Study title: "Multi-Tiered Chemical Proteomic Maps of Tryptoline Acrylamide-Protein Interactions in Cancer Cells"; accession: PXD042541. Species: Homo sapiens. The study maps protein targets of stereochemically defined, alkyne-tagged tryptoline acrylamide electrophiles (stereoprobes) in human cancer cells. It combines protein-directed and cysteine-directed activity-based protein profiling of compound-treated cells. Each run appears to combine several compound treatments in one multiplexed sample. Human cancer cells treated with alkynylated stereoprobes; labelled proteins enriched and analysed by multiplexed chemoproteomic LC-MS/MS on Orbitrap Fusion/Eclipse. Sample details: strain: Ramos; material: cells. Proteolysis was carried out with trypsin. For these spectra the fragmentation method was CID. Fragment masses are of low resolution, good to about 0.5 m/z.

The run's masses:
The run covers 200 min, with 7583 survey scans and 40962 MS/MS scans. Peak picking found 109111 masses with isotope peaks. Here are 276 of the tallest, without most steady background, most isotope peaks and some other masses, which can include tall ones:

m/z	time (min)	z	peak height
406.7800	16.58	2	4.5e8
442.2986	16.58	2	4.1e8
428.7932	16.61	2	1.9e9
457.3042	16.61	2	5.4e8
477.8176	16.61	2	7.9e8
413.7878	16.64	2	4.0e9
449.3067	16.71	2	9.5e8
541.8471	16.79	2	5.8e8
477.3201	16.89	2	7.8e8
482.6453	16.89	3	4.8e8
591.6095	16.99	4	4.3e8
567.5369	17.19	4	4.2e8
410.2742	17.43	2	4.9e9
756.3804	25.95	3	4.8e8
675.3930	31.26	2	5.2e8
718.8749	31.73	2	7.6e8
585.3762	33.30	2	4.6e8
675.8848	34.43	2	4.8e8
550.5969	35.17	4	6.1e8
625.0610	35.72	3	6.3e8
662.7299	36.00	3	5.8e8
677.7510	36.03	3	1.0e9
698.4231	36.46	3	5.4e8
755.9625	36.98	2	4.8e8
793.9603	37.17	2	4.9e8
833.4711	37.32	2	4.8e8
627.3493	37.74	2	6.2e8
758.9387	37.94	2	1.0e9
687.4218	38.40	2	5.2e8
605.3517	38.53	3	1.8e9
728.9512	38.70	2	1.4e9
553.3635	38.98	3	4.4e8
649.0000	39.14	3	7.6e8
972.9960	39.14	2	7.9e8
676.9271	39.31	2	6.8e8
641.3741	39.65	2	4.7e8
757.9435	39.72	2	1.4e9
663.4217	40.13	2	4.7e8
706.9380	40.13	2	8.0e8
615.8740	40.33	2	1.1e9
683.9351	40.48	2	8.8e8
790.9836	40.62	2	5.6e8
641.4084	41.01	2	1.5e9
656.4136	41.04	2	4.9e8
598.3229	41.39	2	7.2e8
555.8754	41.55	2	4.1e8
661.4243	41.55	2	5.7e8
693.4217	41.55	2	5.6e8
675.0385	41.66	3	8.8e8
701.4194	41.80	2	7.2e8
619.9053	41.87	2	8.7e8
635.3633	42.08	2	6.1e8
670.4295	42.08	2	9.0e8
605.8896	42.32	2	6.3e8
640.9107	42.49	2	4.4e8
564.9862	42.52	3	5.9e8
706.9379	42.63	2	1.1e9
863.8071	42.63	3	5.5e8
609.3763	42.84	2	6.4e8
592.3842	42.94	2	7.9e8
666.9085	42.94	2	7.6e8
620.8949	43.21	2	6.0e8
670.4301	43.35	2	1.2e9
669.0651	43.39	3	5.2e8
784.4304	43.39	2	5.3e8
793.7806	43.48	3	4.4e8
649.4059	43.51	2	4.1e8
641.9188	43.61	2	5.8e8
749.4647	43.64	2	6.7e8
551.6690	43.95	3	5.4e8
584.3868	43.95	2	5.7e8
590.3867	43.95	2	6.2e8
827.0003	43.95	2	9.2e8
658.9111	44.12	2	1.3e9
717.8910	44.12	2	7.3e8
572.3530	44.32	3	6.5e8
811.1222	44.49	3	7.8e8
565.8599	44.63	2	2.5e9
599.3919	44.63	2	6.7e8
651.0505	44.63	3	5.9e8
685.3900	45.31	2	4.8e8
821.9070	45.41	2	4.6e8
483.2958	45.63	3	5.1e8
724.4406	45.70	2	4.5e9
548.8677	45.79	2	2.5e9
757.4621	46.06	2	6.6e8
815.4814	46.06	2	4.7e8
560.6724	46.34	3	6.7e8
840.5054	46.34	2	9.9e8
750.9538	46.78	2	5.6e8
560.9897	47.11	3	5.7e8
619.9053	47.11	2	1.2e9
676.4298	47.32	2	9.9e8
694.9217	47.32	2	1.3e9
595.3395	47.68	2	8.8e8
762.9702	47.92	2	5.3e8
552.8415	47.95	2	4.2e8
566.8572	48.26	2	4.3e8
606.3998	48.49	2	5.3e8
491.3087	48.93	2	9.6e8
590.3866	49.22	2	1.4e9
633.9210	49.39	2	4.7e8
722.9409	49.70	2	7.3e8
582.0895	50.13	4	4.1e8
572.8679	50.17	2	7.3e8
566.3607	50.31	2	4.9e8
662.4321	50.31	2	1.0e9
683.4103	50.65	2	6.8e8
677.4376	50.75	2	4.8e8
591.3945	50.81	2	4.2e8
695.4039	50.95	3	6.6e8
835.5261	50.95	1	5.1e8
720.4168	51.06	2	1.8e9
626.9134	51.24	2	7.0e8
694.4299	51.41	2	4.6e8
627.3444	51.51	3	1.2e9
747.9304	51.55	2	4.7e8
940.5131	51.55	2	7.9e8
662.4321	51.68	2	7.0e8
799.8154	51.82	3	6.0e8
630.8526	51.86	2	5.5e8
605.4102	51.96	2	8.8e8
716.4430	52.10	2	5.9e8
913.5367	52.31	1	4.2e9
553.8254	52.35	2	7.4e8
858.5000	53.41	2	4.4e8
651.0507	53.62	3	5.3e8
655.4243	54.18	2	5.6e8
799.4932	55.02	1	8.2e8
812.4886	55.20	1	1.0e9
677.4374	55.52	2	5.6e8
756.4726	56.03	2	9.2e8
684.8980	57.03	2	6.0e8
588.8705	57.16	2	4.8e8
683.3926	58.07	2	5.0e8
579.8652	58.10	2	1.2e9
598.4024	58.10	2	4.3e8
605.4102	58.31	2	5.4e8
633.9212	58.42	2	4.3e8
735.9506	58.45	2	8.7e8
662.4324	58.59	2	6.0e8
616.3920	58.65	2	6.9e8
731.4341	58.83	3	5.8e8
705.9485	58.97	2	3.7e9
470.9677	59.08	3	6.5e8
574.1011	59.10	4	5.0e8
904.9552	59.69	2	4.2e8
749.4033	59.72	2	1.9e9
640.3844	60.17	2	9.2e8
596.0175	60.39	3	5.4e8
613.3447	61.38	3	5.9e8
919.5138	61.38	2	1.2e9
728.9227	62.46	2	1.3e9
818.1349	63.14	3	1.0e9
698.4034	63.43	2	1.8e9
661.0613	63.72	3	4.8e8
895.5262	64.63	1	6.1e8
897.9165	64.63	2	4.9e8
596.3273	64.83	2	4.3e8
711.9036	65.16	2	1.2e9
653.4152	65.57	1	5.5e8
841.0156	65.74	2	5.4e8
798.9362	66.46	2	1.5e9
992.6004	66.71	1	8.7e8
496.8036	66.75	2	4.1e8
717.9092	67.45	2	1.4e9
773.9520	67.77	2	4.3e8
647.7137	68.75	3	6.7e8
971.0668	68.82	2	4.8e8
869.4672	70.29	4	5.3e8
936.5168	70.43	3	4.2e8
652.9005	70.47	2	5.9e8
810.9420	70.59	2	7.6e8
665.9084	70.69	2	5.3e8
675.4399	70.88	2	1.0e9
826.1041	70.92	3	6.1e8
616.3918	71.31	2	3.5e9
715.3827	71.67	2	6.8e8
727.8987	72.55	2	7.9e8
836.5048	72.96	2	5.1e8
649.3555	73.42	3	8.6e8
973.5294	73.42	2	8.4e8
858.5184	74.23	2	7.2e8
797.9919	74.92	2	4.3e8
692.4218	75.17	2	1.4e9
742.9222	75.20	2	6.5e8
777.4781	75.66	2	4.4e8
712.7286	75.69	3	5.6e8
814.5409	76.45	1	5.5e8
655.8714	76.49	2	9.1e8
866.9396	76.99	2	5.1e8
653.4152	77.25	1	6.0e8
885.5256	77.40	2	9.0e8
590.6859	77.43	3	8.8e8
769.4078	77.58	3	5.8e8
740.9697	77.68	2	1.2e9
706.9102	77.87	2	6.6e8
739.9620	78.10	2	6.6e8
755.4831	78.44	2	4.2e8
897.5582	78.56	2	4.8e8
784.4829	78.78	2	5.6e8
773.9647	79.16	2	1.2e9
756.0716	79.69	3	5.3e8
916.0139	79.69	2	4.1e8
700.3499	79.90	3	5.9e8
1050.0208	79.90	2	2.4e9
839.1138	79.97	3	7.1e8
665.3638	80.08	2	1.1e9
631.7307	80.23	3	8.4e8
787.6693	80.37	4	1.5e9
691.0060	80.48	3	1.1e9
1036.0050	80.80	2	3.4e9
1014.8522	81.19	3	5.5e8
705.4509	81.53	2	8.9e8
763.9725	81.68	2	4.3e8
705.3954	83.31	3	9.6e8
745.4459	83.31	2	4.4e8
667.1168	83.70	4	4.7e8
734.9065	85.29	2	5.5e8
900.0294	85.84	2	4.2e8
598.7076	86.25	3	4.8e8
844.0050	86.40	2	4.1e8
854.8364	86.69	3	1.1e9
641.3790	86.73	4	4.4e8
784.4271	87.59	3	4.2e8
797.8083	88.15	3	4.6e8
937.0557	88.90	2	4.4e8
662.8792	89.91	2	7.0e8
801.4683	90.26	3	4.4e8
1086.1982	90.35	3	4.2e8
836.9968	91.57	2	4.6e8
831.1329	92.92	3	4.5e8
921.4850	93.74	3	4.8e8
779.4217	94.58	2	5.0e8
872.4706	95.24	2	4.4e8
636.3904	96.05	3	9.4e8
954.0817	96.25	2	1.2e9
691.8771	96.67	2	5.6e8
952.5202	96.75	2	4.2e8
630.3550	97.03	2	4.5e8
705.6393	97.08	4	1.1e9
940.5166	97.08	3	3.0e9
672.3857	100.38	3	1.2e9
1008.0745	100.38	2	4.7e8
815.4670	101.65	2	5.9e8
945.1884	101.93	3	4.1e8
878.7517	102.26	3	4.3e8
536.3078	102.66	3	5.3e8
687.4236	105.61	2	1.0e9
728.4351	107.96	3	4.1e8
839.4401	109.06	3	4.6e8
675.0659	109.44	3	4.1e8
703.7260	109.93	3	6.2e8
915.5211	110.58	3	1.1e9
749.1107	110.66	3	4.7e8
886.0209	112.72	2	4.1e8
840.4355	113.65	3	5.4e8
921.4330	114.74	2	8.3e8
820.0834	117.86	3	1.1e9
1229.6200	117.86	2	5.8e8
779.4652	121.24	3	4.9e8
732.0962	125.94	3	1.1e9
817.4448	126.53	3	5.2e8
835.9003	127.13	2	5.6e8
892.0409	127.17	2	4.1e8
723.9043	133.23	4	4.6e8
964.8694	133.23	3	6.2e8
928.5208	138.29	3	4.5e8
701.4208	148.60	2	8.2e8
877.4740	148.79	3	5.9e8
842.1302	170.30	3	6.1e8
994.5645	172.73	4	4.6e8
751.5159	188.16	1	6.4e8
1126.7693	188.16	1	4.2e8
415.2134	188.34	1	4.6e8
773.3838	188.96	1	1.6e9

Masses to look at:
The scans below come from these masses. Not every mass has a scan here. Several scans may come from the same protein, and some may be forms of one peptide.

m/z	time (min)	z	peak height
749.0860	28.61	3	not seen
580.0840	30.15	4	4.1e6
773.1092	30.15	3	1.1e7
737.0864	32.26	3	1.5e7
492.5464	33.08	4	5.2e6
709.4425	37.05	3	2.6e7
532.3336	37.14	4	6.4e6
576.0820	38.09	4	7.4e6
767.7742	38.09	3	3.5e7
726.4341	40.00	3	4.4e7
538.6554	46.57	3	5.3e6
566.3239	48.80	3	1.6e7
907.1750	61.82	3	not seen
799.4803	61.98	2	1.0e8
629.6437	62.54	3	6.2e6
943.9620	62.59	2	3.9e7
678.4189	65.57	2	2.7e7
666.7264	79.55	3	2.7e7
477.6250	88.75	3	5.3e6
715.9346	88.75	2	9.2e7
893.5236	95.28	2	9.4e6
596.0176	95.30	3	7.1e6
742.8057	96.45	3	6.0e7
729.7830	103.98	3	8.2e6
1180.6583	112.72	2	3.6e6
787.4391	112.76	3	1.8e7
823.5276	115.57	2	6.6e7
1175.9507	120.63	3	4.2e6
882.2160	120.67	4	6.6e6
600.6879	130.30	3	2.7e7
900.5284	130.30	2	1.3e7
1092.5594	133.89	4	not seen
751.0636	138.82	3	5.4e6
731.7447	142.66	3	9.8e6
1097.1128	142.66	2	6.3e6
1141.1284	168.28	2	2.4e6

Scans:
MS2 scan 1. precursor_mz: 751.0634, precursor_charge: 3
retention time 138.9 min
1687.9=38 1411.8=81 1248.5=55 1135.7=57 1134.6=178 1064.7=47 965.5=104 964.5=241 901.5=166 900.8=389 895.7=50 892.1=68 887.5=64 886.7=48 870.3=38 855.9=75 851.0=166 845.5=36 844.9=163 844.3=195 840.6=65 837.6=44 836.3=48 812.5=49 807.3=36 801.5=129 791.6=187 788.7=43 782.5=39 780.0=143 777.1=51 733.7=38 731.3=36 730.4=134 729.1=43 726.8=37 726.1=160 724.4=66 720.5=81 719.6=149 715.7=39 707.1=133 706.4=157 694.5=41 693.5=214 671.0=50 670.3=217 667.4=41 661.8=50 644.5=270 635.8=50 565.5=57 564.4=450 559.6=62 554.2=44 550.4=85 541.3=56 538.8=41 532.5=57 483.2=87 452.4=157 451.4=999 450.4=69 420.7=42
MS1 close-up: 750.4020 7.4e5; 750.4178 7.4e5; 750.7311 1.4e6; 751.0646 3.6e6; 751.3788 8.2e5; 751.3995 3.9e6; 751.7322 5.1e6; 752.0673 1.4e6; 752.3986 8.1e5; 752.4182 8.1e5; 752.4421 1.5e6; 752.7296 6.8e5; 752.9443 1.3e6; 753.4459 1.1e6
Explained peaks: 451.4: y1 | 564.4: y2 | 693.5: y3 | 840.6: y4 | 644.5: y8++ | 726.1: y9++ | 791.6: y10++ | 855.9: y11++ | 541.3: b5 | 670.3: b6 | 801.5: b7 | 964.5: b8 | 483.2: b8++ | 1134.6: b10 | 1248.5: b11 | 1411.8: b12 | 706.4: b12++ | 780.0: b13++ | 1687.9: b14 | 844.3: b14++ | 900.8: b15++ | 782.5: y10-H2O++ | 892.1: b15-H2O++ | 452.4: y1 isotope | 565.5: y2 isotope | 694.5: y3 isotope | 965.5: b8 isotope | 1135.7: b10 isotope
Best candidate: IAQDLEMYGINYFEIK(tmtpro)
Match probability: 99%
Not ruled out: none close
Protein: Ezrin (EZR, P15311)

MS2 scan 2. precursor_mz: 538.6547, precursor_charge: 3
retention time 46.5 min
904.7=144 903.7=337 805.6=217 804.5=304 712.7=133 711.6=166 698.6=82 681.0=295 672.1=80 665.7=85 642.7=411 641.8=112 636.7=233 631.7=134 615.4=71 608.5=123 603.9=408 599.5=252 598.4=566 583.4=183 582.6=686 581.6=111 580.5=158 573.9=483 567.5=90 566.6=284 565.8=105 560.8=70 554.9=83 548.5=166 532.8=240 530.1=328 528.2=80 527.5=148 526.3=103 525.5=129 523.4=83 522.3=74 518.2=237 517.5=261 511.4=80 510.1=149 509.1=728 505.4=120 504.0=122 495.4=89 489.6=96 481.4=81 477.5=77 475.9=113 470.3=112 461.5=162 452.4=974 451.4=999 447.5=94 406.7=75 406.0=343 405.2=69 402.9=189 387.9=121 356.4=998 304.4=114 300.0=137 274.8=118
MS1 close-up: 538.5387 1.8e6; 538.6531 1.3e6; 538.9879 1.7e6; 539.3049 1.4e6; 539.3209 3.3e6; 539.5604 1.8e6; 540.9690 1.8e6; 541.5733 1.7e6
Explained peaks: 451.4: y1 | 598.4: y2 | 300.0: y2++ | 711.6: y3 | 356.4: y3++ | 406.0: y4++ | 504.0: y6++ | 608.5: b3 | 804.5: b5 | 402.9: b5++ | 903.7: b6 | 509.1: b7++ | 582.6: b8++ | 580.5: a3 or y2-H2O | 532.8: precursor-H2O+++ | 599.5: y2 isotope | 904.7: b6 isotope
Best candidate: (tmtpro)-SSEPVVIM(ox)K(tmtpro)
Match probability: 95%
Not ruled out: none close
Protein: Proliferation marker protein Ki-67 (MKI67, P46013)

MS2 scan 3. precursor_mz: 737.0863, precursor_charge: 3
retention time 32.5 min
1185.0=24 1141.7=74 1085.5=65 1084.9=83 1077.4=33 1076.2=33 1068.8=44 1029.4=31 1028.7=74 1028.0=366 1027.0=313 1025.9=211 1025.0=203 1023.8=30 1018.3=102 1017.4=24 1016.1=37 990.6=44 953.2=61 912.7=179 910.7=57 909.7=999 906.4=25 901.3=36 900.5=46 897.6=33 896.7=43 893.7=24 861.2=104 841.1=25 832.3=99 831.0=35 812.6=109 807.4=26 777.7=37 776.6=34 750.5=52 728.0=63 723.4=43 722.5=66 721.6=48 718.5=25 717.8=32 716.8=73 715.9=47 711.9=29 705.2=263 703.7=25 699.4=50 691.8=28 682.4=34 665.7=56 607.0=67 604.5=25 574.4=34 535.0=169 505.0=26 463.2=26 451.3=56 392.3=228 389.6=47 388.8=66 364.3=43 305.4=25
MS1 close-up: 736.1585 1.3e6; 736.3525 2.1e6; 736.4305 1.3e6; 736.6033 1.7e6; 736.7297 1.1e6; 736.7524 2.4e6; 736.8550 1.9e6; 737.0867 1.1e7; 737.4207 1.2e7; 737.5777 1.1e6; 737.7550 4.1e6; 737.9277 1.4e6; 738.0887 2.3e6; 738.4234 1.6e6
Explained peaks: 896.7: y5 | 1068.8: y7 | 535.0: y7++ | 861.2: y13++ | 909.7: y14++ | 392.3: b1 | 1027.0: b7 | 1141.7: b8 | 1018.3: b14++ | 777.7: y4-H2O | 364.3: a1 | 812.6: b5 or y12++
Best candidate: (tmtpro)-SPPPELTDTATSTK(tmtpro)R
Match probability: 99%
Not ruled out: none close
Protein: Proliferation marker protein Ki-67 (MKI67, P46013)

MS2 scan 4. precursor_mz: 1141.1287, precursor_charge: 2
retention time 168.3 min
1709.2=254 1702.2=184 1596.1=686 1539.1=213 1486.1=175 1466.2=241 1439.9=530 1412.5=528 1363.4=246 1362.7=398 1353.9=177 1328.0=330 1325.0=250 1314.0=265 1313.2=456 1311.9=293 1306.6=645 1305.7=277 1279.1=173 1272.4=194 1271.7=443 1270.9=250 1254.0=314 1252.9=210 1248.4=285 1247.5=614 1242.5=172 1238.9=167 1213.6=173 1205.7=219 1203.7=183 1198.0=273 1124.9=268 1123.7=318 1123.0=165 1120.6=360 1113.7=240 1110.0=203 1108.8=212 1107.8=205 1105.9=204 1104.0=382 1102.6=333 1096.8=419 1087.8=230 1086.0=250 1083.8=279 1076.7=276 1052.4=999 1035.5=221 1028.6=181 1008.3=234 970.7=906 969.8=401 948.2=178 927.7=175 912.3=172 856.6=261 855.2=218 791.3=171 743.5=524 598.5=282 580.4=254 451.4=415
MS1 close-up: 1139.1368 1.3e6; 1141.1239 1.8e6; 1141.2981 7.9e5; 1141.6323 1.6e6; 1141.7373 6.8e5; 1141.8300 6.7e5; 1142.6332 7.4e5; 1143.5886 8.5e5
Explained peaks: 451.4: y1 | 580.4: y2 | 856.6: y4 | 970.7: y5 | 1083.8: y6 | 1254.0: y8 | 1325.0: y9 | 1439.9: y10 | 1596.1: y12 | 1709.2: y13 | 855.2: y13++ | 948.2: y14++ | 1028.6: b10 | 1311.9: b13 | 1123.7: b11-H2O | 1113.7: a11 | 743.5: y3 or b7 | 1124.9: b11-H2O isotope
Best candidate: GTDLWLGVDALGLNIYEK(tmtpro)
Match probability: 99%
Not ruled out: none close
Protein: Ezrin (EZR, P15311)

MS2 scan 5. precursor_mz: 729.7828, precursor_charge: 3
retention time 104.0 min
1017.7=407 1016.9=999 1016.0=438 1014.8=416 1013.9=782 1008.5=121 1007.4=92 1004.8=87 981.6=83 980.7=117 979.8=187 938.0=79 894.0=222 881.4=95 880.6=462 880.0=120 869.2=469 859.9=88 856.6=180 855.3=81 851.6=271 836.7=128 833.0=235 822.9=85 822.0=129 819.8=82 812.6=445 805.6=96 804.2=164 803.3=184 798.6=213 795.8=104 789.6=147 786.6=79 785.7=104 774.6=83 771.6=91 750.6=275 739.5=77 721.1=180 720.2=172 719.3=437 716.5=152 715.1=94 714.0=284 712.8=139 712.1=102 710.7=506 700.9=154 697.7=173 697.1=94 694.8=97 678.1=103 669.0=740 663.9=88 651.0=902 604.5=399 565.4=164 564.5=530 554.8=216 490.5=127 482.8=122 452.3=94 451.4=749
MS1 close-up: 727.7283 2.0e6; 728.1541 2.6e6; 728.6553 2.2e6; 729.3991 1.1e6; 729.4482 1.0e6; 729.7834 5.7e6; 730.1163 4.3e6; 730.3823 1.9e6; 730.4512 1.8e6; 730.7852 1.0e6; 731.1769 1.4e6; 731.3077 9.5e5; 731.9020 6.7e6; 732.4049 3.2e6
Explained peaks: 451.4: y1 | 564.5: y2 | 750.6: y3 | 851.6: y4 | 979.8: b3 | 490.5: b3++ | 604.5: b5++ | 669.0: b6++ | 812.6: b8++ | 869.2: b9++ | 710.7: b7-H2O++ | 452.3: y1 isotope | 565.4: y2 isotope
Best candidate: (tmtpro)-K(tmtpro)IEEVETWLK(tmtpro)
Match probability: 99%
Not ruled out: none close
Protein: Cell cycle checkpoint protein RAD17 (RAD17, O75943)

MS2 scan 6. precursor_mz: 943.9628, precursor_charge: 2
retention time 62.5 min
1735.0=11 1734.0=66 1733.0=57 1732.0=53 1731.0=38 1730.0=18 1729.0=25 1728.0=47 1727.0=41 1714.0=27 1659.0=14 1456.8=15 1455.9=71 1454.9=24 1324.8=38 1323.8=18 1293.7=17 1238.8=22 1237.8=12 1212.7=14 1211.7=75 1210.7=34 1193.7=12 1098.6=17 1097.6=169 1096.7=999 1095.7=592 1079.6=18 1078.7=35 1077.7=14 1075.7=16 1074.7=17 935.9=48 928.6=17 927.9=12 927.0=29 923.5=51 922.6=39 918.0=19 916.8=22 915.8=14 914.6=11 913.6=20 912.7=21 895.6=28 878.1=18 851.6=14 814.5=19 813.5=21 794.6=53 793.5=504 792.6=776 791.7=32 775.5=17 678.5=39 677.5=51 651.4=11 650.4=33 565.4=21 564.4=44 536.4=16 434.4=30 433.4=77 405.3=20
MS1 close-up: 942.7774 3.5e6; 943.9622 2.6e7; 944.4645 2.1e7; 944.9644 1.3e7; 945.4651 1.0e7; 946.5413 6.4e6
Explained peaks: 650.4: y6 | 813.5: y7 | 1095.7: y10 | 1210.7: y11 | 1454.9: y13 | 433.4: b1 | 564.4: b2 | 677.5: b3 | 792.6: b4 | 1074.7: b7 | 1078.7: y10-NH3 | 775.5: b4-NH3 | 405.3: a1 | 536.4: a2 | 434.4: b1 isotope | 565.4: b2 isotope | 651.4: y6 isotope | 793.5: b4 isotope | 1079.6: y10-NH3 isotope
Best candidate: (tmtpro)-QMLDPANYGTGMER
Match probability: 99%
Not ruled out: none close
Protein: Proliferation marker protein Ki-67 (MKI67, P46013)

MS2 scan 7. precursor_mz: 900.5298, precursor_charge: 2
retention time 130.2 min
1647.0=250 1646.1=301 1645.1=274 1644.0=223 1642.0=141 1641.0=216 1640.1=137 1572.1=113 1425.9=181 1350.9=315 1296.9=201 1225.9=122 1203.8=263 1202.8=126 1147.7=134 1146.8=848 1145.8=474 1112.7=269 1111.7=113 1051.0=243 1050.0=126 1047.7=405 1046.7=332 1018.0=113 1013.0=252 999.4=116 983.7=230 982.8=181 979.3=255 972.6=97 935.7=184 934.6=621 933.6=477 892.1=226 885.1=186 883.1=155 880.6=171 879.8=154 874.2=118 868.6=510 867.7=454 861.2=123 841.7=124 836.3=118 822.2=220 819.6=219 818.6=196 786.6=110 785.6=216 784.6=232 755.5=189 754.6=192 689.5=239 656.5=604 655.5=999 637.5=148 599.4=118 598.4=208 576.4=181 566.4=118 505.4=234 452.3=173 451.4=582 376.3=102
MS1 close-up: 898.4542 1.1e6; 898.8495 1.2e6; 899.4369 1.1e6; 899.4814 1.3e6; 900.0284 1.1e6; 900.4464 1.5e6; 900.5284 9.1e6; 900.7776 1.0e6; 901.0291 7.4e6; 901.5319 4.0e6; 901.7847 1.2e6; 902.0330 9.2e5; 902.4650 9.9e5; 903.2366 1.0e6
Explained peaks: 451.4: y1 | 598.4: y2 | 655.5: y3 | 754.6: y4 | 867.7: y5 | 982.8: y6 | 1111.7: y7 | 376.3: b1 | 505.4: b2 | 576.4: b3 | 689.5: b4 | 818.6: b5 | 933.6: b6 | 1046.7: b7 | 1145.8: b8 | 1202.8: b9 | 637.5: y3-H2O | 452.3: y1 isotope
Best candidate: (tmtpro)-AEALEDLVGFK(tmtpro)
Match probability: 99%
Not ruled out: none close
Protein: Proliferation marker protein Ki-67 (MKI67, P46013)

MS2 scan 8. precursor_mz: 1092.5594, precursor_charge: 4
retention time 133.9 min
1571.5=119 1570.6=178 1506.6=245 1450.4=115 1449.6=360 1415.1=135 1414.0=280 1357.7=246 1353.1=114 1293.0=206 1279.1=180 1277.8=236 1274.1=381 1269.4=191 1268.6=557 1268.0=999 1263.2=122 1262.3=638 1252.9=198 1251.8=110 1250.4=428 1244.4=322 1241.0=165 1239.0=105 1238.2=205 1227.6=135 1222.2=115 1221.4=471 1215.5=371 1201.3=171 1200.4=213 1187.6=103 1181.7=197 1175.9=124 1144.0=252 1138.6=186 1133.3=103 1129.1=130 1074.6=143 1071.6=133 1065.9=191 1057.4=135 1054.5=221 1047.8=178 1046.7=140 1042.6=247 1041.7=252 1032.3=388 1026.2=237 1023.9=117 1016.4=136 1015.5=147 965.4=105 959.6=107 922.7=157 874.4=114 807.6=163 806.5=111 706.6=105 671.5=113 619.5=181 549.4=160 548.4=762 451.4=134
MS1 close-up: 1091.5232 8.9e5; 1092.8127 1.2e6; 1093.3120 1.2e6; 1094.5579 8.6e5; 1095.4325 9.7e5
Explained peaks: 451.4: y1 | 548.4: y2 | 619.5: y3 | 706.6: y4 | 807.6: y5 | 1041.7: y7 | 1227.6: y9 | 1046.7: y27+++ | 959.6: b6 | 1357.7: b22++ | 1449.6: b24++ | 1138.6: y8-H2O | 549.4: y2 isotope
Best candidate: (tmtpro)-AQ(deam)PLEDLASFQELSQTPGHTEELANGAADSFTSAPK(tmtpro)
Match probability: 20%
Not ruled out: (tmtpro)-AQPLEDLASFQ(deam)ELSQTPGHTEELANGAADSFTSAPK(tmtpro) (10%); (tmtpro)-AQPLEDLASFQELSQ(deam)TPGHTEELANGAADSFTSAPK(tmtpro) (5%)
Localization is not certain.
Protein: Proliferation marker protein Ki-67 (MKI67, P46013), if the peptide is right

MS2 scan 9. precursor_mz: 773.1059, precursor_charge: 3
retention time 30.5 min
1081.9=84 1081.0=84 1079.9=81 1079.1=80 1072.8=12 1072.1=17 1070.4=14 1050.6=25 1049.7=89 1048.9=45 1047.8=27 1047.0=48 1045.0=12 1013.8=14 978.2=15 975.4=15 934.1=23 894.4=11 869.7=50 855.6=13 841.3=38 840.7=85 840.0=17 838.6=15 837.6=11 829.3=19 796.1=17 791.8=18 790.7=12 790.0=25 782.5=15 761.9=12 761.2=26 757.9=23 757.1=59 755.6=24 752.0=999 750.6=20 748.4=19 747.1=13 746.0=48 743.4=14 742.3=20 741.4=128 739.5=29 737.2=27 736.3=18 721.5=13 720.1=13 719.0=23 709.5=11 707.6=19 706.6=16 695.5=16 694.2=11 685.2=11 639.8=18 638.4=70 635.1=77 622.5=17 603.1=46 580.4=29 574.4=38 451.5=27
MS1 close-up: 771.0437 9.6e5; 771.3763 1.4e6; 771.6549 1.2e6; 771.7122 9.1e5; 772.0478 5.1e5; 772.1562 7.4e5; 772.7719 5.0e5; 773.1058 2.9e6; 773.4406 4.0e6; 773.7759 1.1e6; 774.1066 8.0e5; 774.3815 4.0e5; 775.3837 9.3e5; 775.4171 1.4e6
Explained peaks: 451.5: y1 | 580.4: y2 | 1049.7: y7 | 741.4: y8++ | 790.0: y9++ | 840.7: y10++ | 638.4: b3 | 739.5: b4 | 635.1: b6++ | 719.0: b8++ | 869.7: b11++ | 934.1: b12++ | 1050.6: y7 isotope
Best candidate: (tmtpro)-AM(ox)DTPK(tmtpro)PAVSDEK(tmtpro)
Match probability: 99%
Not ruled out: none close
Protein: Proliferation marker protein Ki-67 (MKI67, P46013)

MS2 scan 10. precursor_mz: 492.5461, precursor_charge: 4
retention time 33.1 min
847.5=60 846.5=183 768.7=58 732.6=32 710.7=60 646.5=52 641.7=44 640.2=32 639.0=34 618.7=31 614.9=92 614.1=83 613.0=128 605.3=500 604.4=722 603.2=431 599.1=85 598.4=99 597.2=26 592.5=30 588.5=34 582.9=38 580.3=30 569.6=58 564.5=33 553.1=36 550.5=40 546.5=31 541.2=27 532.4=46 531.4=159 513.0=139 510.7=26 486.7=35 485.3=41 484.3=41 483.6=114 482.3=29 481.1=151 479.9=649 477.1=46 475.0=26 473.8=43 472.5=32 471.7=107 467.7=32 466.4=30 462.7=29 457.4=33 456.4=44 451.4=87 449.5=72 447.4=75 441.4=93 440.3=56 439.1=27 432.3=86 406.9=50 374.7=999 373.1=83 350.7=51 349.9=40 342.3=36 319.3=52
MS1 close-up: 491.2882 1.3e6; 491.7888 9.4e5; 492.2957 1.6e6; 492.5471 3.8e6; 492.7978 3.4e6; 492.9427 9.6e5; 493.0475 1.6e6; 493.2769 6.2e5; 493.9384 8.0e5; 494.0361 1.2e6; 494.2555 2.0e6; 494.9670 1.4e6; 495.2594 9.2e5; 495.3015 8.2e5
Explained peaks: 319.3: y3 | 432.3: y4 | 531.4: y5 | 646.5: y6 | 846.5: y8 | 441.4: b6+++ | 479.9: b7+++ | 513.0: b8+++ | 532.4: y5 isotope | 847.5: y8 isotope
Best candidate: (tmtpro)-RK(tmtpro)LDAEDVIGSR
Match probability: 95%
Not ruled out: none close
Protein: Proliferation marker protein Ki-67 (MKI67, P46013)

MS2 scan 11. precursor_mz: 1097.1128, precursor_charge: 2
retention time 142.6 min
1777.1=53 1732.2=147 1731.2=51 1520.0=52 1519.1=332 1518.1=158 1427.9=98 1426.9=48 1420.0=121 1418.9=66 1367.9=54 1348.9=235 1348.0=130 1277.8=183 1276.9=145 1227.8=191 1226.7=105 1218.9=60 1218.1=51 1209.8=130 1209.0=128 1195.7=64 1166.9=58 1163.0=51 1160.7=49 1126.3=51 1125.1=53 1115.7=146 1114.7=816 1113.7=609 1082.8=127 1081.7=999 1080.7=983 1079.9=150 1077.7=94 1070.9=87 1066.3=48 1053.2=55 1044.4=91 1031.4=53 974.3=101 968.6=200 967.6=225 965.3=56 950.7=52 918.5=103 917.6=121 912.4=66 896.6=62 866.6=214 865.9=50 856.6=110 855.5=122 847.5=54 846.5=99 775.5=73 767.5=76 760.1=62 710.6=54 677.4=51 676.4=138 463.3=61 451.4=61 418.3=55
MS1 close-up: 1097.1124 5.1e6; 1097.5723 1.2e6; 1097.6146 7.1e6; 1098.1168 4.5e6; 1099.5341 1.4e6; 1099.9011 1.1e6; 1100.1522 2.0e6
Explained peaks: 463.3: y4 | 676.4: y6 | 775.5: y7 | 846.5: y8 | 917.6: y9 | 1113.7: y11 | 1226.7: y12 | 1426.9: y14 | 418.3: b1 | 767.5: b4 | 896.6: b5 | 967.6: b6 | 1080.7: b7 | 1276.9: b9 | 1348.0: b10 | 1418.9: b11 | 1518.1: b12 | 1731.2: b14 | 1209.8: y12-NH3 | 950.7: b6-NH3 | 677.4: y6 isotope | 847.5: y8 isotope
Best candidate: (tmtpro)-IYSVEALPVAAVNVQSTQ
Match probability: 99%
Not ruled out: none close
Protein: FAST kinase domain-containing protein 2, mitochondrial (FASTKD2, Q9NYY8)

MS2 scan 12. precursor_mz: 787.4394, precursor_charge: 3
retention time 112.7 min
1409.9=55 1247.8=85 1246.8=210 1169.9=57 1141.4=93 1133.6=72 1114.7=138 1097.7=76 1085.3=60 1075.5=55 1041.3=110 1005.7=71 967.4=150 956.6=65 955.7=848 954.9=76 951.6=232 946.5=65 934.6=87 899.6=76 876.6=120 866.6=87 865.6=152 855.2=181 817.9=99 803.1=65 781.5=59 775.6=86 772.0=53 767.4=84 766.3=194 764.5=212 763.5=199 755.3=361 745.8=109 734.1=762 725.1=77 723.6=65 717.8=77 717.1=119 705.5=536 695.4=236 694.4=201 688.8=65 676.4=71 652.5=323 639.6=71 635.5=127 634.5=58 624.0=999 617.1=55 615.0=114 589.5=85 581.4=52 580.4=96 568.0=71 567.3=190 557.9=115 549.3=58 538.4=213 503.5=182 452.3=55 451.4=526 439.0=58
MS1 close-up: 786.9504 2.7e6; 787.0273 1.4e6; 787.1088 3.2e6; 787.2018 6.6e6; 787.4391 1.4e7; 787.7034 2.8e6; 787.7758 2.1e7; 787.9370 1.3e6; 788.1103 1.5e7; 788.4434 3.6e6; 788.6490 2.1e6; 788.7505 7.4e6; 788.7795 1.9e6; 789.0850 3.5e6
Explained peaks: 451.4: y1 | 538.4: y2 | 652.5: y3 | 951.6: y6 | 1114.7: y7 | 557.9: y7++ | 589.5: b3 | 676.4: b4 | 763.5: b5 | 876.6: b6 | 1005.7: b7 | 503.5: b7++ | 1133.6: b8 | 567.3: b8++ | 1246.8: b9 | 624.0: b9++ | 1409.9: b10 | 705.5: b10++ | 734.1: b11++ | 855.2: b13++ | 955.7: b15++ | 634.5: y3-H2O | 635.5: y3-NH3 | 764.5: y4-NH3 | 1097.7: y7-NH3 | 725.1: b11-H2O++ | 946.5: b15-H2O++ | 452.3: y1 isotope | 1247.8: b9 isotope
Best candidate: (tmtpro)-GNLSSLEQIYGLENSK(tmtpro)
Match probability: 99%
Not ruled out: none close
Protein: Cell cycle checkpoint protein RAD17 (RAD17, O75943)

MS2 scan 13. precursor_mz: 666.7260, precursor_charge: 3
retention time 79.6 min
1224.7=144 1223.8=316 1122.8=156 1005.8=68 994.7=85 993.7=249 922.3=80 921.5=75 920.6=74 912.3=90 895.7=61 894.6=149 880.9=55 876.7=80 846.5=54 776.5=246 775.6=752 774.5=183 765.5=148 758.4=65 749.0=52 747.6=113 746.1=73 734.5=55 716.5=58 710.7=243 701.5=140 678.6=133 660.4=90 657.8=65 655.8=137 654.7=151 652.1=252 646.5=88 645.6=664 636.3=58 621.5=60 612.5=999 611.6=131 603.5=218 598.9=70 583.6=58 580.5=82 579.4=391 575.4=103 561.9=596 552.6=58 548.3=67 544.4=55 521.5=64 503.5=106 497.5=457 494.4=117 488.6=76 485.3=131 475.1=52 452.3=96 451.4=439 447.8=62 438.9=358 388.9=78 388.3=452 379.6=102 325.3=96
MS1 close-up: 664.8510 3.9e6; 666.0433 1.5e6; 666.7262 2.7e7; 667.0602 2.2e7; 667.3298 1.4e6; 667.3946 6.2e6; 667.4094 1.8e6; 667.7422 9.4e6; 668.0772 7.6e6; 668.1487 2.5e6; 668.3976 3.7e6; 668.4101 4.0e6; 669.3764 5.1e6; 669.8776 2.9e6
Explained peaks: 451.4: y1 | 579.4: y2 | 678.6: y3 | 775.6: y4 | 388.3: y4++ | 876.7: y5 | 438.9: y5++ | 1005.8: y6 | 503.5: y6++ | 747.6: b4 | 894.6: b5 | 993.7: b6 | 497.5: b6++ | 1122.8: b7 | 561.9: b7++ | 1223.8: b8 | 612.5: b8++ | 710.7: b10++ | 774.5: b11++ | 494.4: y6-H2O++ | 603.5: b8-H2O++ | 652.1: b9-H2O++ | 701.5: b10-H2O++ | 765.5: b11-H2O++ | 452.3: y1 isotope | 580.5: y2 isotope | 776.5: y4 isotope | 895.7: b5 isotope | 994.7: b6 isotope | 1224.7: b8 isotope
Best candidate: (tmtpro)-NINTFVETPVQK(tmtpro)
Match probability: 99%
Not ruled out: none close
Protein: Proliferation marker protein Ki-67 (MKI67, P46013)

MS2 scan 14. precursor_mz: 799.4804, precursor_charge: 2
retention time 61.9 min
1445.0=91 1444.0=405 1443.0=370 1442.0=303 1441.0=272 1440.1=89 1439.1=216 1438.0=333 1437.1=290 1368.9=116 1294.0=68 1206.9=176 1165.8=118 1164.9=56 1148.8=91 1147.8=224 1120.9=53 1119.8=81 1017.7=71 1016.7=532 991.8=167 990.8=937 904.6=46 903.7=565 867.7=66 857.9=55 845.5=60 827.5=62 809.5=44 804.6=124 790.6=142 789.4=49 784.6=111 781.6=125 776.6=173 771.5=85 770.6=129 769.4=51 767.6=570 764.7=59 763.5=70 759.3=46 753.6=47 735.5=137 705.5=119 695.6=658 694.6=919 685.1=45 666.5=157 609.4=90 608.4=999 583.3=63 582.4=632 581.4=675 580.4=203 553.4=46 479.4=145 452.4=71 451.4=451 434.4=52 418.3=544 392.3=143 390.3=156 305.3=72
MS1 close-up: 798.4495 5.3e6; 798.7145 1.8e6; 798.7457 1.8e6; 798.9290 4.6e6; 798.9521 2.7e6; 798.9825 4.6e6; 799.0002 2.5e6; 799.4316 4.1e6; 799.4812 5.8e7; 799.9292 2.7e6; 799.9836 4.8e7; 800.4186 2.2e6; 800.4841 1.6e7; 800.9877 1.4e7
Against scan 2, this peptide measures about 16.00 Da lighter. Shared peaks include that scan's b3, b5 and b6. Shifted by that mass: that scan's y3 to 695.6.
Explained peaks: 695.6: y3 | 990.8: y6 | 1119.8: y7 | 1206.9: y8 | 392.3: b1 | 479.4: b2 | 608.4: b3 | 705.5: b4 | 804.6: b5 | 903.7: b6 | 1016.7: b7 | 1147.8: b8 | 434.4: y1-NH3 | 580.4: a3 | 451.4: y1 or a2 | 776.6: a5 or y4-H2O | 790.6: precursor-H2O++ | 609.4: b3 isotope | 904.6: b6 isotope | 991.8: y6 isotope | 1017.7: b7 isotope | 1120.9: y7 isotope | 1148.8: b8 isotope
Best candidate: (tmtpro)-SSEPVVIMK(tmtpro)
Match probability: 99%
Not ruled out: none close
Protein: Proliferation marker protein Ki-67 (MKI67, P46013)

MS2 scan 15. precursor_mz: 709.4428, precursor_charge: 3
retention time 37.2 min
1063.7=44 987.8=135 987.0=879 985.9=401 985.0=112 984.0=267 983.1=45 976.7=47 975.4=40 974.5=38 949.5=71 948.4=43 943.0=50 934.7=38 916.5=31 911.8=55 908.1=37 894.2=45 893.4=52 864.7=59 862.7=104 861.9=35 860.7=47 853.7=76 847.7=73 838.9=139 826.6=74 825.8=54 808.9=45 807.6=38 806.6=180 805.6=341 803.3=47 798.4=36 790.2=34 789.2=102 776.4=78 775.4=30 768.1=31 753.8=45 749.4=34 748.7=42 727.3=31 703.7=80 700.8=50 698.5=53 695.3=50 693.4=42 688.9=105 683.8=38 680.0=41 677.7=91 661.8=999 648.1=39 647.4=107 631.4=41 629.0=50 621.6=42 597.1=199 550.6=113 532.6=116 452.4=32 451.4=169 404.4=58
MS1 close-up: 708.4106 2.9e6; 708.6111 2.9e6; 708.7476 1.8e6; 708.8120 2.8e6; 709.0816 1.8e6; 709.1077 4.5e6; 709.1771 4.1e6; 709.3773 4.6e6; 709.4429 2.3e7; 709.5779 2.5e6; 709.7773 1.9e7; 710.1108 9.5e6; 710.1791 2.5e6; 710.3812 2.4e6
Explained peaks: 451.4: y1 | 550.6: y2 | 621.6: y3 | 805.6: y5 | 934.7: y6 | 748.7: y8++ | 404.4: b1 | 631.4: b3 | 597.1: b5++ | 661.8: b6++ | 838.9: b10++ | 789.2: b9++ or y9-H2O++ | 703.7: precursor-H2O+++ | 452.4: y1 isotope | 806.6: y5 isotope
Best candidate: (tmtpro)-VQVK(tmtpro)EEPSAVK(tmtpro)
Match probability: 99%
Not ruled out: none close
Protein: Proliferation marker protein Ki-67 (MKI67, P46013)

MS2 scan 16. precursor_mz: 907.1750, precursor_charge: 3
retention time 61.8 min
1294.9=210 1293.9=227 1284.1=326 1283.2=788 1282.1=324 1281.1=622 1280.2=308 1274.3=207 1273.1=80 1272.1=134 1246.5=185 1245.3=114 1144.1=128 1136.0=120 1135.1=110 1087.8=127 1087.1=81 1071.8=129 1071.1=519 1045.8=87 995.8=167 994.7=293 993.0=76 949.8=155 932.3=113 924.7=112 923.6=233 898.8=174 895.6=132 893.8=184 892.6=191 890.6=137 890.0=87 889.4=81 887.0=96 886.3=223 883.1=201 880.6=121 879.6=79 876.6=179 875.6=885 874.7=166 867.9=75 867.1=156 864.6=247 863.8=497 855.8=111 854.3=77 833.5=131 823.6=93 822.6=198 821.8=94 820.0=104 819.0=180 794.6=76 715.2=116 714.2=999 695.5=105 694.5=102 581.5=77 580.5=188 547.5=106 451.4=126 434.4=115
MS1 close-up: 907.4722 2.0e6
Explained peaks: 451.4: y1 | 580.5: y2 | 695.5: y3 | 994.7: y6 | 714.2: y7++ | 949.8: y12++ | 1087.1: y14++ | 1144.1: y15++ | 434.4: b1 | 547.5: b2 | 694.5: b3 | 822.6: b4 | 923.6: b5 | 1293.9: b9 | 863.8: b10++ | 1071.1: b14++ | 879.6: y5-H2O | 880.6: y5-NH3 | 794.6: a4 | 581.5: y2 isotope | 823.6: b4 isotope | 924.7: b5 isotope | 995.8: y6 isotope | 1294.9: b9 isotope
Best candidate: (tmtpro)-ELFQTPGTDK(tmtpro)PTTDEK(tmtpro)
Match probability: 99%
Not ruled out: none close
Protein: Proliferation marker protein Ki-67 (MKI67, P46013)

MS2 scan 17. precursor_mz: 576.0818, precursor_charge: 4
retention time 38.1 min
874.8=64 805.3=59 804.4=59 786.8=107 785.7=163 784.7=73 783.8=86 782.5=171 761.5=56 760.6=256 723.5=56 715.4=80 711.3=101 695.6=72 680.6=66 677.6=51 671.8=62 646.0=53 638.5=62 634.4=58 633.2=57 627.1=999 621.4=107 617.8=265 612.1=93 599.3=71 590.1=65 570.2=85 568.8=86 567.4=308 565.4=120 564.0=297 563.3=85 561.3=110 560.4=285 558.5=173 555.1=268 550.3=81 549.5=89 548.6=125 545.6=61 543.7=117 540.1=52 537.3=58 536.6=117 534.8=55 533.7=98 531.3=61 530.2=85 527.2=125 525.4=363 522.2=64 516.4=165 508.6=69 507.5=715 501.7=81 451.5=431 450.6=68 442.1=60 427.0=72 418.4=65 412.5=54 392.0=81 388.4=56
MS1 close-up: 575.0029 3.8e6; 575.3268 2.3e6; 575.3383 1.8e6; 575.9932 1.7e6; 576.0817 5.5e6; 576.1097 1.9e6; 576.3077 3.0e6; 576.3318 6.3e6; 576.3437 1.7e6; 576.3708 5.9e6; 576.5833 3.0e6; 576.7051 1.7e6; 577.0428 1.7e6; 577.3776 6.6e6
Relative to scan 9, this peptide measures about 16.00 Da lighter. The peaks in common include that scan's y1. Moved by the same mass, divided by the ion's charge: that scan's b4 to 723.5, b6++ to 627.1, b8++ to 711.3.
Explained peaks: 451.5: y1 | 782.5: y4 | 392.0: y4++ | 525.4: y7++ | 507.5: b2 | 723.5: b4 | 627.1: b6++ | 711.3: b8++ | 760.6: b9++ | 508.6: b2 isotope
Best candidate: (tmtpro)-AMDTPK(tmtpro)PAVSDEK(tmtpro)
Match probability: 95%
Not ruled out: none close
Protein: Proliferation marker protein Ki-67 (MKI67, P46013)

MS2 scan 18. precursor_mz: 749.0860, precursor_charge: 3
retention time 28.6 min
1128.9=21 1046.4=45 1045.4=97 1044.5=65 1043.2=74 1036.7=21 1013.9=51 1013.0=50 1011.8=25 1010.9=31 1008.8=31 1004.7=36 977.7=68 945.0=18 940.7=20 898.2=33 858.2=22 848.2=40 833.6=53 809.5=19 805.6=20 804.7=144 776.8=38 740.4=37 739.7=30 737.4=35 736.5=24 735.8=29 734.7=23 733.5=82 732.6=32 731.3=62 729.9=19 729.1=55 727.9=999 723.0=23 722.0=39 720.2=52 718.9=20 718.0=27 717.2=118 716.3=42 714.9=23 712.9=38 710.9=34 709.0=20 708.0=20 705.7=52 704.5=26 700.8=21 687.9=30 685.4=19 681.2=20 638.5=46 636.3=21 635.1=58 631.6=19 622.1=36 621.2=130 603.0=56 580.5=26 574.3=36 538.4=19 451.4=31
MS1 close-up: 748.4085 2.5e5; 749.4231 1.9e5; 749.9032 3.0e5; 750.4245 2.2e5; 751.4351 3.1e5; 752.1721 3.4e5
Explained peaks: 451.4: y1 | 809.5: y5 | 977.7: y7 | 804.7: y10++
Best candidate: (tmtpro)-AM(ox)DTPK(tmtpro)PAGGDEK(tmtpro)
Match probability: 90%
Not ruled out: none close
Protein: Proliferation marker protein Ki-67 (MKI67, P46013)

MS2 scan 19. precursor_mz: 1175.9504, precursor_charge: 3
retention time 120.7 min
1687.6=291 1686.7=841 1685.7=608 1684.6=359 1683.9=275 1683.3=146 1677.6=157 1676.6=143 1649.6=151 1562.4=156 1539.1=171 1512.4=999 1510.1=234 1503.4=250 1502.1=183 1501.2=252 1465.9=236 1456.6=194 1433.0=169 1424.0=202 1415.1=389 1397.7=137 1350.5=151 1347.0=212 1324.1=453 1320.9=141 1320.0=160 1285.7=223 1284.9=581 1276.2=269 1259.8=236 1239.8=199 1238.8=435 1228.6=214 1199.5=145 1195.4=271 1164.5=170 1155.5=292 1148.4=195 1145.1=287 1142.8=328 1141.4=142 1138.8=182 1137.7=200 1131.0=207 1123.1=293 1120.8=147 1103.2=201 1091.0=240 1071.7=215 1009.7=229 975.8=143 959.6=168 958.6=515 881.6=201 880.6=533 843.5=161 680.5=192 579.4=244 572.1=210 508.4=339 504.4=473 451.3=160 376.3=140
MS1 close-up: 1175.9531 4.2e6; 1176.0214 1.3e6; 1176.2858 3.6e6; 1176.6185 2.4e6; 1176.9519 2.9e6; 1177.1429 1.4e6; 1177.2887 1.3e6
Explained peaks: 451.3: y1 | 508.4: y2 | 579.4: y3 | 680.5: y4 | 880.6: y6 | 1009.7: y7 | 1137.7: y8 | 1238.8: y9 | 1433.0: y11 | 975.8: y16++ | 1091.0: y18++ | 1164.5: y19++ | 1284.9: y22++ | 376.3: b1 | 504.4: b2 | 843.5: b5 | 958.6: b6 | 1071.7: b7 | 1142.8: b8 | 1145.1: b19++ | 1195.4: b20++ | 1324.1: b22++ | 1424.0: b24++ | 1510.1: b26++ | 1397.7: y24-H2O++ | 881.6: y6 isotope | 959.6: b6 isotope | 1138.8: y8 isotope | 1239.8: y9 isotope
Best candidate: (tmtpro)-AQPLEDLAGFTELSETSGHTQESLTAGK(tmtpro)
Match probability: 99%
Not ruled out: none close
Protein: Proliferation marker protein Ki-67 (MKI67, P46013)

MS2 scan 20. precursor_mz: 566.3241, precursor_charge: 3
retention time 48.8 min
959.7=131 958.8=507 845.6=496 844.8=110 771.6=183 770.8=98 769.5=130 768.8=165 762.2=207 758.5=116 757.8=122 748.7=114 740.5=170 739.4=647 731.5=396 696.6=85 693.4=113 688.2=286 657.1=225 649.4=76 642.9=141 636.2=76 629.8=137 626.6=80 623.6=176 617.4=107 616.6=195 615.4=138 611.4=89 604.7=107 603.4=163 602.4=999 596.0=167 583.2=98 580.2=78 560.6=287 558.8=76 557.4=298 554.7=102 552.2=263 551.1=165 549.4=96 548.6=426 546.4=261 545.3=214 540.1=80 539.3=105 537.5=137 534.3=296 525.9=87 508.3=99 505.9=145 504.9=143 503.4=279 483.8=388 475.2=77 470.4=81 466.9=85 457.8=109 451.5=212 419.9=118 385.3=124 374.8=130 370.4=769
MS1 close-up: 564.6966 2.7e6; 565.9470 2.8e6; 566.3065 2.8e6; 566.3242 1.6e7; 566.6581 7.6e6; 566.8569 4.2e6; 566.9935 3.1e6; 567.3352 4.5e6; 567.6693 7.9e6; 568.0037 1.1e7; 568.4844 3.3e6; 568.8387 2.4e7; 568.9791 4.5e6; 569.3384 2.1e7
Explained peaks: 385.3: y3 | 545.3: y4 | 602.4: y5 | 739.4: y6 | 370.4: y6++ | 483.8: y8++ | 503.4: b2 | 731.5: b4 | 845.6: b5 | 958.8: b6 | 548.6: b7++ | 657.1: b9++ | 762.2: b11++ | 603.4: y5 isotope | 740.5: y6 isotope | 959.7: b6 isotope
Best candidate: (tmtpro)-VVLDNIHGC(cam)PLR
Match probability: 99%
Not ruled out: none close
Protein: FAST kinase domain-containing protein 2, mitochondrial (FASTKD2, Q9NYY8)

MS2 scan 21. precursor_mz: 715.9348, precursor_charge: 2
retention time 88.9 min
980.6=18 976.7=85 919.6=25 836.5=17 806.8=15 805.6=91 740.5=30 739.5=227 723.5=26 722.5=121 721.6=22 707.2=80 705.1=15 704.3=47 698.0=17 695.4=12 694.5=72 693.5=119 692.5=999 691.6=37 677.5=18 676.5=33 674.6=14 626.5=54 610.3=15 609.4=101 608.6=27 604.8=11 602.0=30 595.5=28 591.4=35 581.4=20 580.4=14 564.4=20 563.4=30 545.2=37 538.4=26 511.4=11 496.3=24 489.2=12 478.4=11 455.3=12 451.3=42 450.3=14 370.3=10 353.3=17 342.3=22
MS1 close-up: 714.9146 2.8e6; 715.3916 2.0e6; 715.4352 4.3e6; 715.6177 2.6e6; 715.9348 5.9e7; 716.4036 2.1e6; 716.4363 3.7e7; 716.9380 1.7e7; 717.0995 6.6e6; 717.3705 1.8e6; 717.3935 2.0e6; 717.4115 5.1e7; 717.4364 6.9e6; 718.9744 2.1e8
Explained peaks: 451.3: y1 | 538.4: y2 | 595.5: y3 | 692.5: y4 | 805.6: y5 | 919.6: y6 | 976.7: y7 | 602.0: y9++ | 342.3: b3 | 626.5: b6 | 739.5: b7 | 980.6: b10 | 609.4: b6-NH3 | 721.6: b7-H2O | 722.5: b7-NH3 | 707.2: precursor-H2O++ | 610.3: b6-NH3 isotope | 693.5: y4 isotope | 723.5: b7-NH3 isotope | 740.5: b7 isotope | 806.8: y5 isotope
Best candidate: LDLLGNLPGSK(tmtpro)
Match probability: 99%
Not ruled out: none close
Protein: Proliferation marker protein Ki-67 (MKI67, P46013)

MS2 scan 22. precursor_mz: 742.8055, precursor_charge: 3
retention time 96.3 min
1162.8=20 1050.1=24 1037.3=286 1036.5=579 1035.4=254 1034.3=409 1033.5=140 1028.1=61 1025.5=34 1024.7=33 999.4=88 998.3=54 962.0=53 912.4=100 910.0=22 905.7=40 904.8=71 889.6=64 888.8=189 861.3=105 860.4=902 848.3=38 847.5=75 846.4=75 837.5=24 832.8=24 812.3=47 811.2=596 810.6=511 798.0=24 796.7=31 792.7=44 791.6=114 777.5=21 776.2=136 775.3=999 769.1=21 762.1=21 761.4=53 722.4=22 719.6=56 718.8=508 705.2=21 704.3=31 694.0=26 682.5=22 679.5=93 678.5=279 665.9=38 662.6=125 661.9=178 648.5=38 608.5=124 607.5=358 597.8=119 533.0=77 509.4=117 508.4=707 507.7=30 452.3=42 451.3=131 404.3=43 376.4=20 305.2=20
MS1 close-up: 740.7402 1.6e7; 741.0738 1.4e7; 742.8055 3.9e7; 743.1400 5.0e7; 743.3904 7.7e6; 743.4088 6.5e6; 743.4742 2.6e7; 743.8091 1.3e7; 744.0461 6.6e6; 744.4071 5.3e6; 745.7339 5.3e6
Explained peaks: 451.3: y1 | 508.4: y2 | 607.5: y3 | 678.5: y4 | 791.6: y5 | 1162.8: y8 | 798.0: y9++ | 847.5: y10++ | 912.4: y11++ | 404.3: b1 | 597.8: b5++ | 661.9: b6++ | 718.8: b7++ | 775.3: b8++ | 810.6: b9++ | 860.4: b10++ | 888.8: b11++ | 376.4: a1 | 452.3: y1 isotope | 509.4: y2 isotope | 608.5: y3 isotope | 679.5: y4 isotope | 792.7: y5 isotope
Best candidate: (tmtpro)-VEVK(tmtpro)EELLAVGK(tmtpro)
Match probability: 99%
Not ruled out: none close
Protein: Proliferation marker protein Ki-67 (MKI67, P46013)

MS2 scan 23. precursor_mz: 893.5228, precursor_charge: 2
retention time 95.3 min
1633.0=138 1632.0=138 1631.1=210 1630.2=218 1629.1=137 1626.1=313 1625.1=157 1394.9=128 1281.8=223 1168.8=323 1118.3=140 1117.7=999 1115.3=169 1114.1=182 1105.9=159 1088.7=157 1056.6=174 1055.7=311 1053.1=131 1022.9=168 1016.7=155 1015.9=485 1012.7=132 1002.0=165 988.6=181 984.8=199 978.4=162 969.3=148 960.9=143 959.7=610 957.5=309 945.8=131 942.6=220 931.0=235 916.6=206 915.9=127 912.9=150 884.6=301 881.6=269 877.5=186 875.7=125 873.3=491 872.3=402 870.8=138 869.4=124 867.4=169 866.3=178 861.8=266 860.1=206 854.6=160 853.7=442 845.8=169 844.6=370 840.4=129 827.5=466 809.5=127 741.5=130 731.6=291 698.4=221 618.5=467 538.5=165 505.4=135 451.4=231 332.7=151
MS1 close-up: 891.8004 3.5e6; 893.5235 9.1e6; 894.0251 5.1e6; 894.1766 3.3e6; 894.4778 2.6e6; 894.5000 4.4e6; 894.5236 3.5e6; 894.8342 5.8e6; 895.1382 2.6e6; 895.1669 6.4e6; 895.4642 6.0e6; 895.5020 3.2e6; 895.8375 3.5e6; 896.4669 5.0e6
Explained peaks: 451.4: y1 | 538.5: y2 | 698.4: y3 | 827.5: y4 | 942.6: y5 | 1055.7: y6 | 1168.8: y7 | 1281.8: y8 | 1394.9: y9 | 505.4: b2 | 618.5: b3 | 731.6: b4 | 844.6: b5 | 959.7: b6 | 1088.7: b7 | 809.5: y4-H2O | 884.6: precursor-H2O++ | 845.8: b5 isotope | 960.9: b6 isotope | 1056.6: y6 isotope
Best candidate: (tmtpro)-SLILLDEC(cam)SK(tmtpro)
Match probability: 99%
Not ruled out: none close
Protein: FAST kinase domain-containing protein 2, mitochondrial (FASTKD2, Q9NYY8)

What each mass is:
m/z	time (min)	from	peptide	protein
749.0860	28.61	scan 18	(tmtpro)-AM(ox)DTPK(tmtpro)PAGGDEK(tmtpro)	MKI67
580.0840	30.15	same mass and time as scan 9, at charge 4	(tmtpro)-AM(ox)DTPK(tmtpro)PAVSDEK(tmtpro)	MKI67
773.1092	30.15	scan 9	(tmtpro)-AM(ox)DTPK(tmtpro)PAVSDEK(tmtpro)	MKI67
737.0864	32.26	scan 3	(tmtpro)-SPPPELTDTATSTK(tmtpro)R	MKI67
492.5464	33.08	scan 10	(tmtpro)-RK(tmtpro)LDAEDVIGSR	MKI67
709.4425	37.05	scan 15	(tmtpro)-VQVK(tmtpro)EEPSAVK(tmtpro)	MKI67
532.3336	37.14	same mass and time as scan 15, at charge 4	(tmtpro)-VQVK(tmtpro)EEPSAVK(tmtpro)	MKI67
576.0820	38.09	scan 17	(tmtpro)-AMDTPK(tmtpro)PAVSDEK(tmtpro)	MKI67
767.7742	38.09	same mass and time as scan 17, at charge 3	(tmtpro)-AMDTPK(tmtpro)PAVSDEK(tmtpro)	MKI67
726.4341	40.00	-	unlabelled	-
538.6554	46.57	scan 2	(tmtpro)-SSEPVVIM(ox)K(tmtpro)	MKI67
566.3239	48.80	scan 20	(tmtpro)-VVLDNIHGC(cam)PLR	FASTKD2
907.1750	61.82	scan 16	(tmtpro)-ELFQTPGTDK(tmtpro)PTTDEK(tmtpro)	MKI67
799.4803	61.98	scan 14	(tmtpro)-SSEPVVIMK(tmtpro)	MKI67
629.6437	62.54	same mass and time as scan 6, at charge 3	(tmtpro)-QMLDPANYGTGMER	MKI67
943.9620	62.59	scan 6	(tmtpro)-QMLDPANYGTGMER	MKI67
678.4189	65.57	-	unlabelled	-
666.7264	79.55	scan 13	(tmtpro)-NINTFVETPVQK(tmtpro)	MKI67
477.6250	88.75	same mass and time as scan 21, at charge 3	LDLLGNLPGSK(tmtpro)	MKI67
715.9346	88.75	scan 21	LDLLGNLPGSK(tmtpro)	MKI67
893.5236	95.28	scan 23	(tmtpro)-SLILLDEC(cam)SK(tmtpro)	FASTKD2
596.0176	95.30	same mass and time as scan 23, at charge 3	(tmtpro)-SLILLDEC(cam)SK(tmtpro)	FASTKD2
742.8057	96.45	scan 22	(tmtpro)-VEVK(tmtpro)EELLAVGK(tmtpro)	MKI67
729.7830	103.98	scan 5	(tmtpro)-K(tmtpro)IEEVETWLK(tmtpro)	RAD17
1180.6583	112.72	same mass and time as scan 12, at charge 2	(tmtpro)-GNLSSLEQIYGLENSK(tmtpro)	RAD17
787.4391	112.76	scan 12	(tmtpro)-GNLSSLEQIYGLENSK(tmtpro)	RAD17
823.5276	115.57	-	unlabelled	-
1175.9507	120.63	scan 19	(tmtpro)-AQPLEDLAGFTELSETSGHTQESLTAGK(tmtpro)	MKI67
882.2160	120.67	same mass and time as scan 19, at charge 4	(tmtpro)-AQPLEDLAGFTELSETSGHTQESLTAGK(tmtpro)	MKI67
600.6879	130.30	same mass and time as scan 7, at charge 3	(tmtpro)-AEALEDLVGFK(tmtpro)	MKI67
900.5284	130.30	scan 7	(tmtpro)-AEALEDLVGFK(tmtpro)	MKI67
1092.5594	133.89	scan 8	(tmtpro)-AQ(deam)PLEDLASFQELSQTPGHTEELANGAADSFTSAPK(tmtpro) (only a guess)	MKI67, if the peptide is right
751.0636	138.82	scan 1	IAQDLEMYGINYFEIK(tmtpro)	EZR
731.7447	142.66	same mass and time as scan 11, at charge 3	(tmtpro)-IYSVEALPVAAVNVQSTQ	FASTKD2
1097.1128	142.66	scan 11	(tmtpro)-IYSVEALPVAAVNVQSTQ	FASTKD2
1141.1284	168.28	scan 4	GTDLWLGVDALGLNIYEK(tmtpro)	EZR

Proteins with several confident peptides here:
- Scans 1 and 4: 2 peptides of Ezrin (EZR, P15311). These scans cover residues 194-209 and 213-230 of its 586 residues.
- Scans 2, 3, 6, 7, 9, 10, 13, 14, 15, 16, 17, 18, 19, 21 and 22: 13 peptides of Proliferation marker protein Ki-67 (MKI67, P46013). These scans cover residues 1928-1938, 2048-2061, 2265-2277, 2321-2336, 2386-2410, 2431-2441, 2588-2602, 2673-2700, 2731-2741, 2849-2860, 2891-2902 and 3041-3049 of its 3256 residues. Scan 8 may belong here too.
- Scans 5 and 12: 2 peptides of Cell cycle checkpoint protein RAD17 (RAD17, O75943). These scans cover residues 67-82 and 109-118 of its 681 residues.
- Scans 11, 20 and 23: 3 peptides of FAST kinase domain-containing protein 2, mitochondrial (FASTKD2, Q9NYY8). These scans cover residues 359-380 and 693-710 of its 710 residues.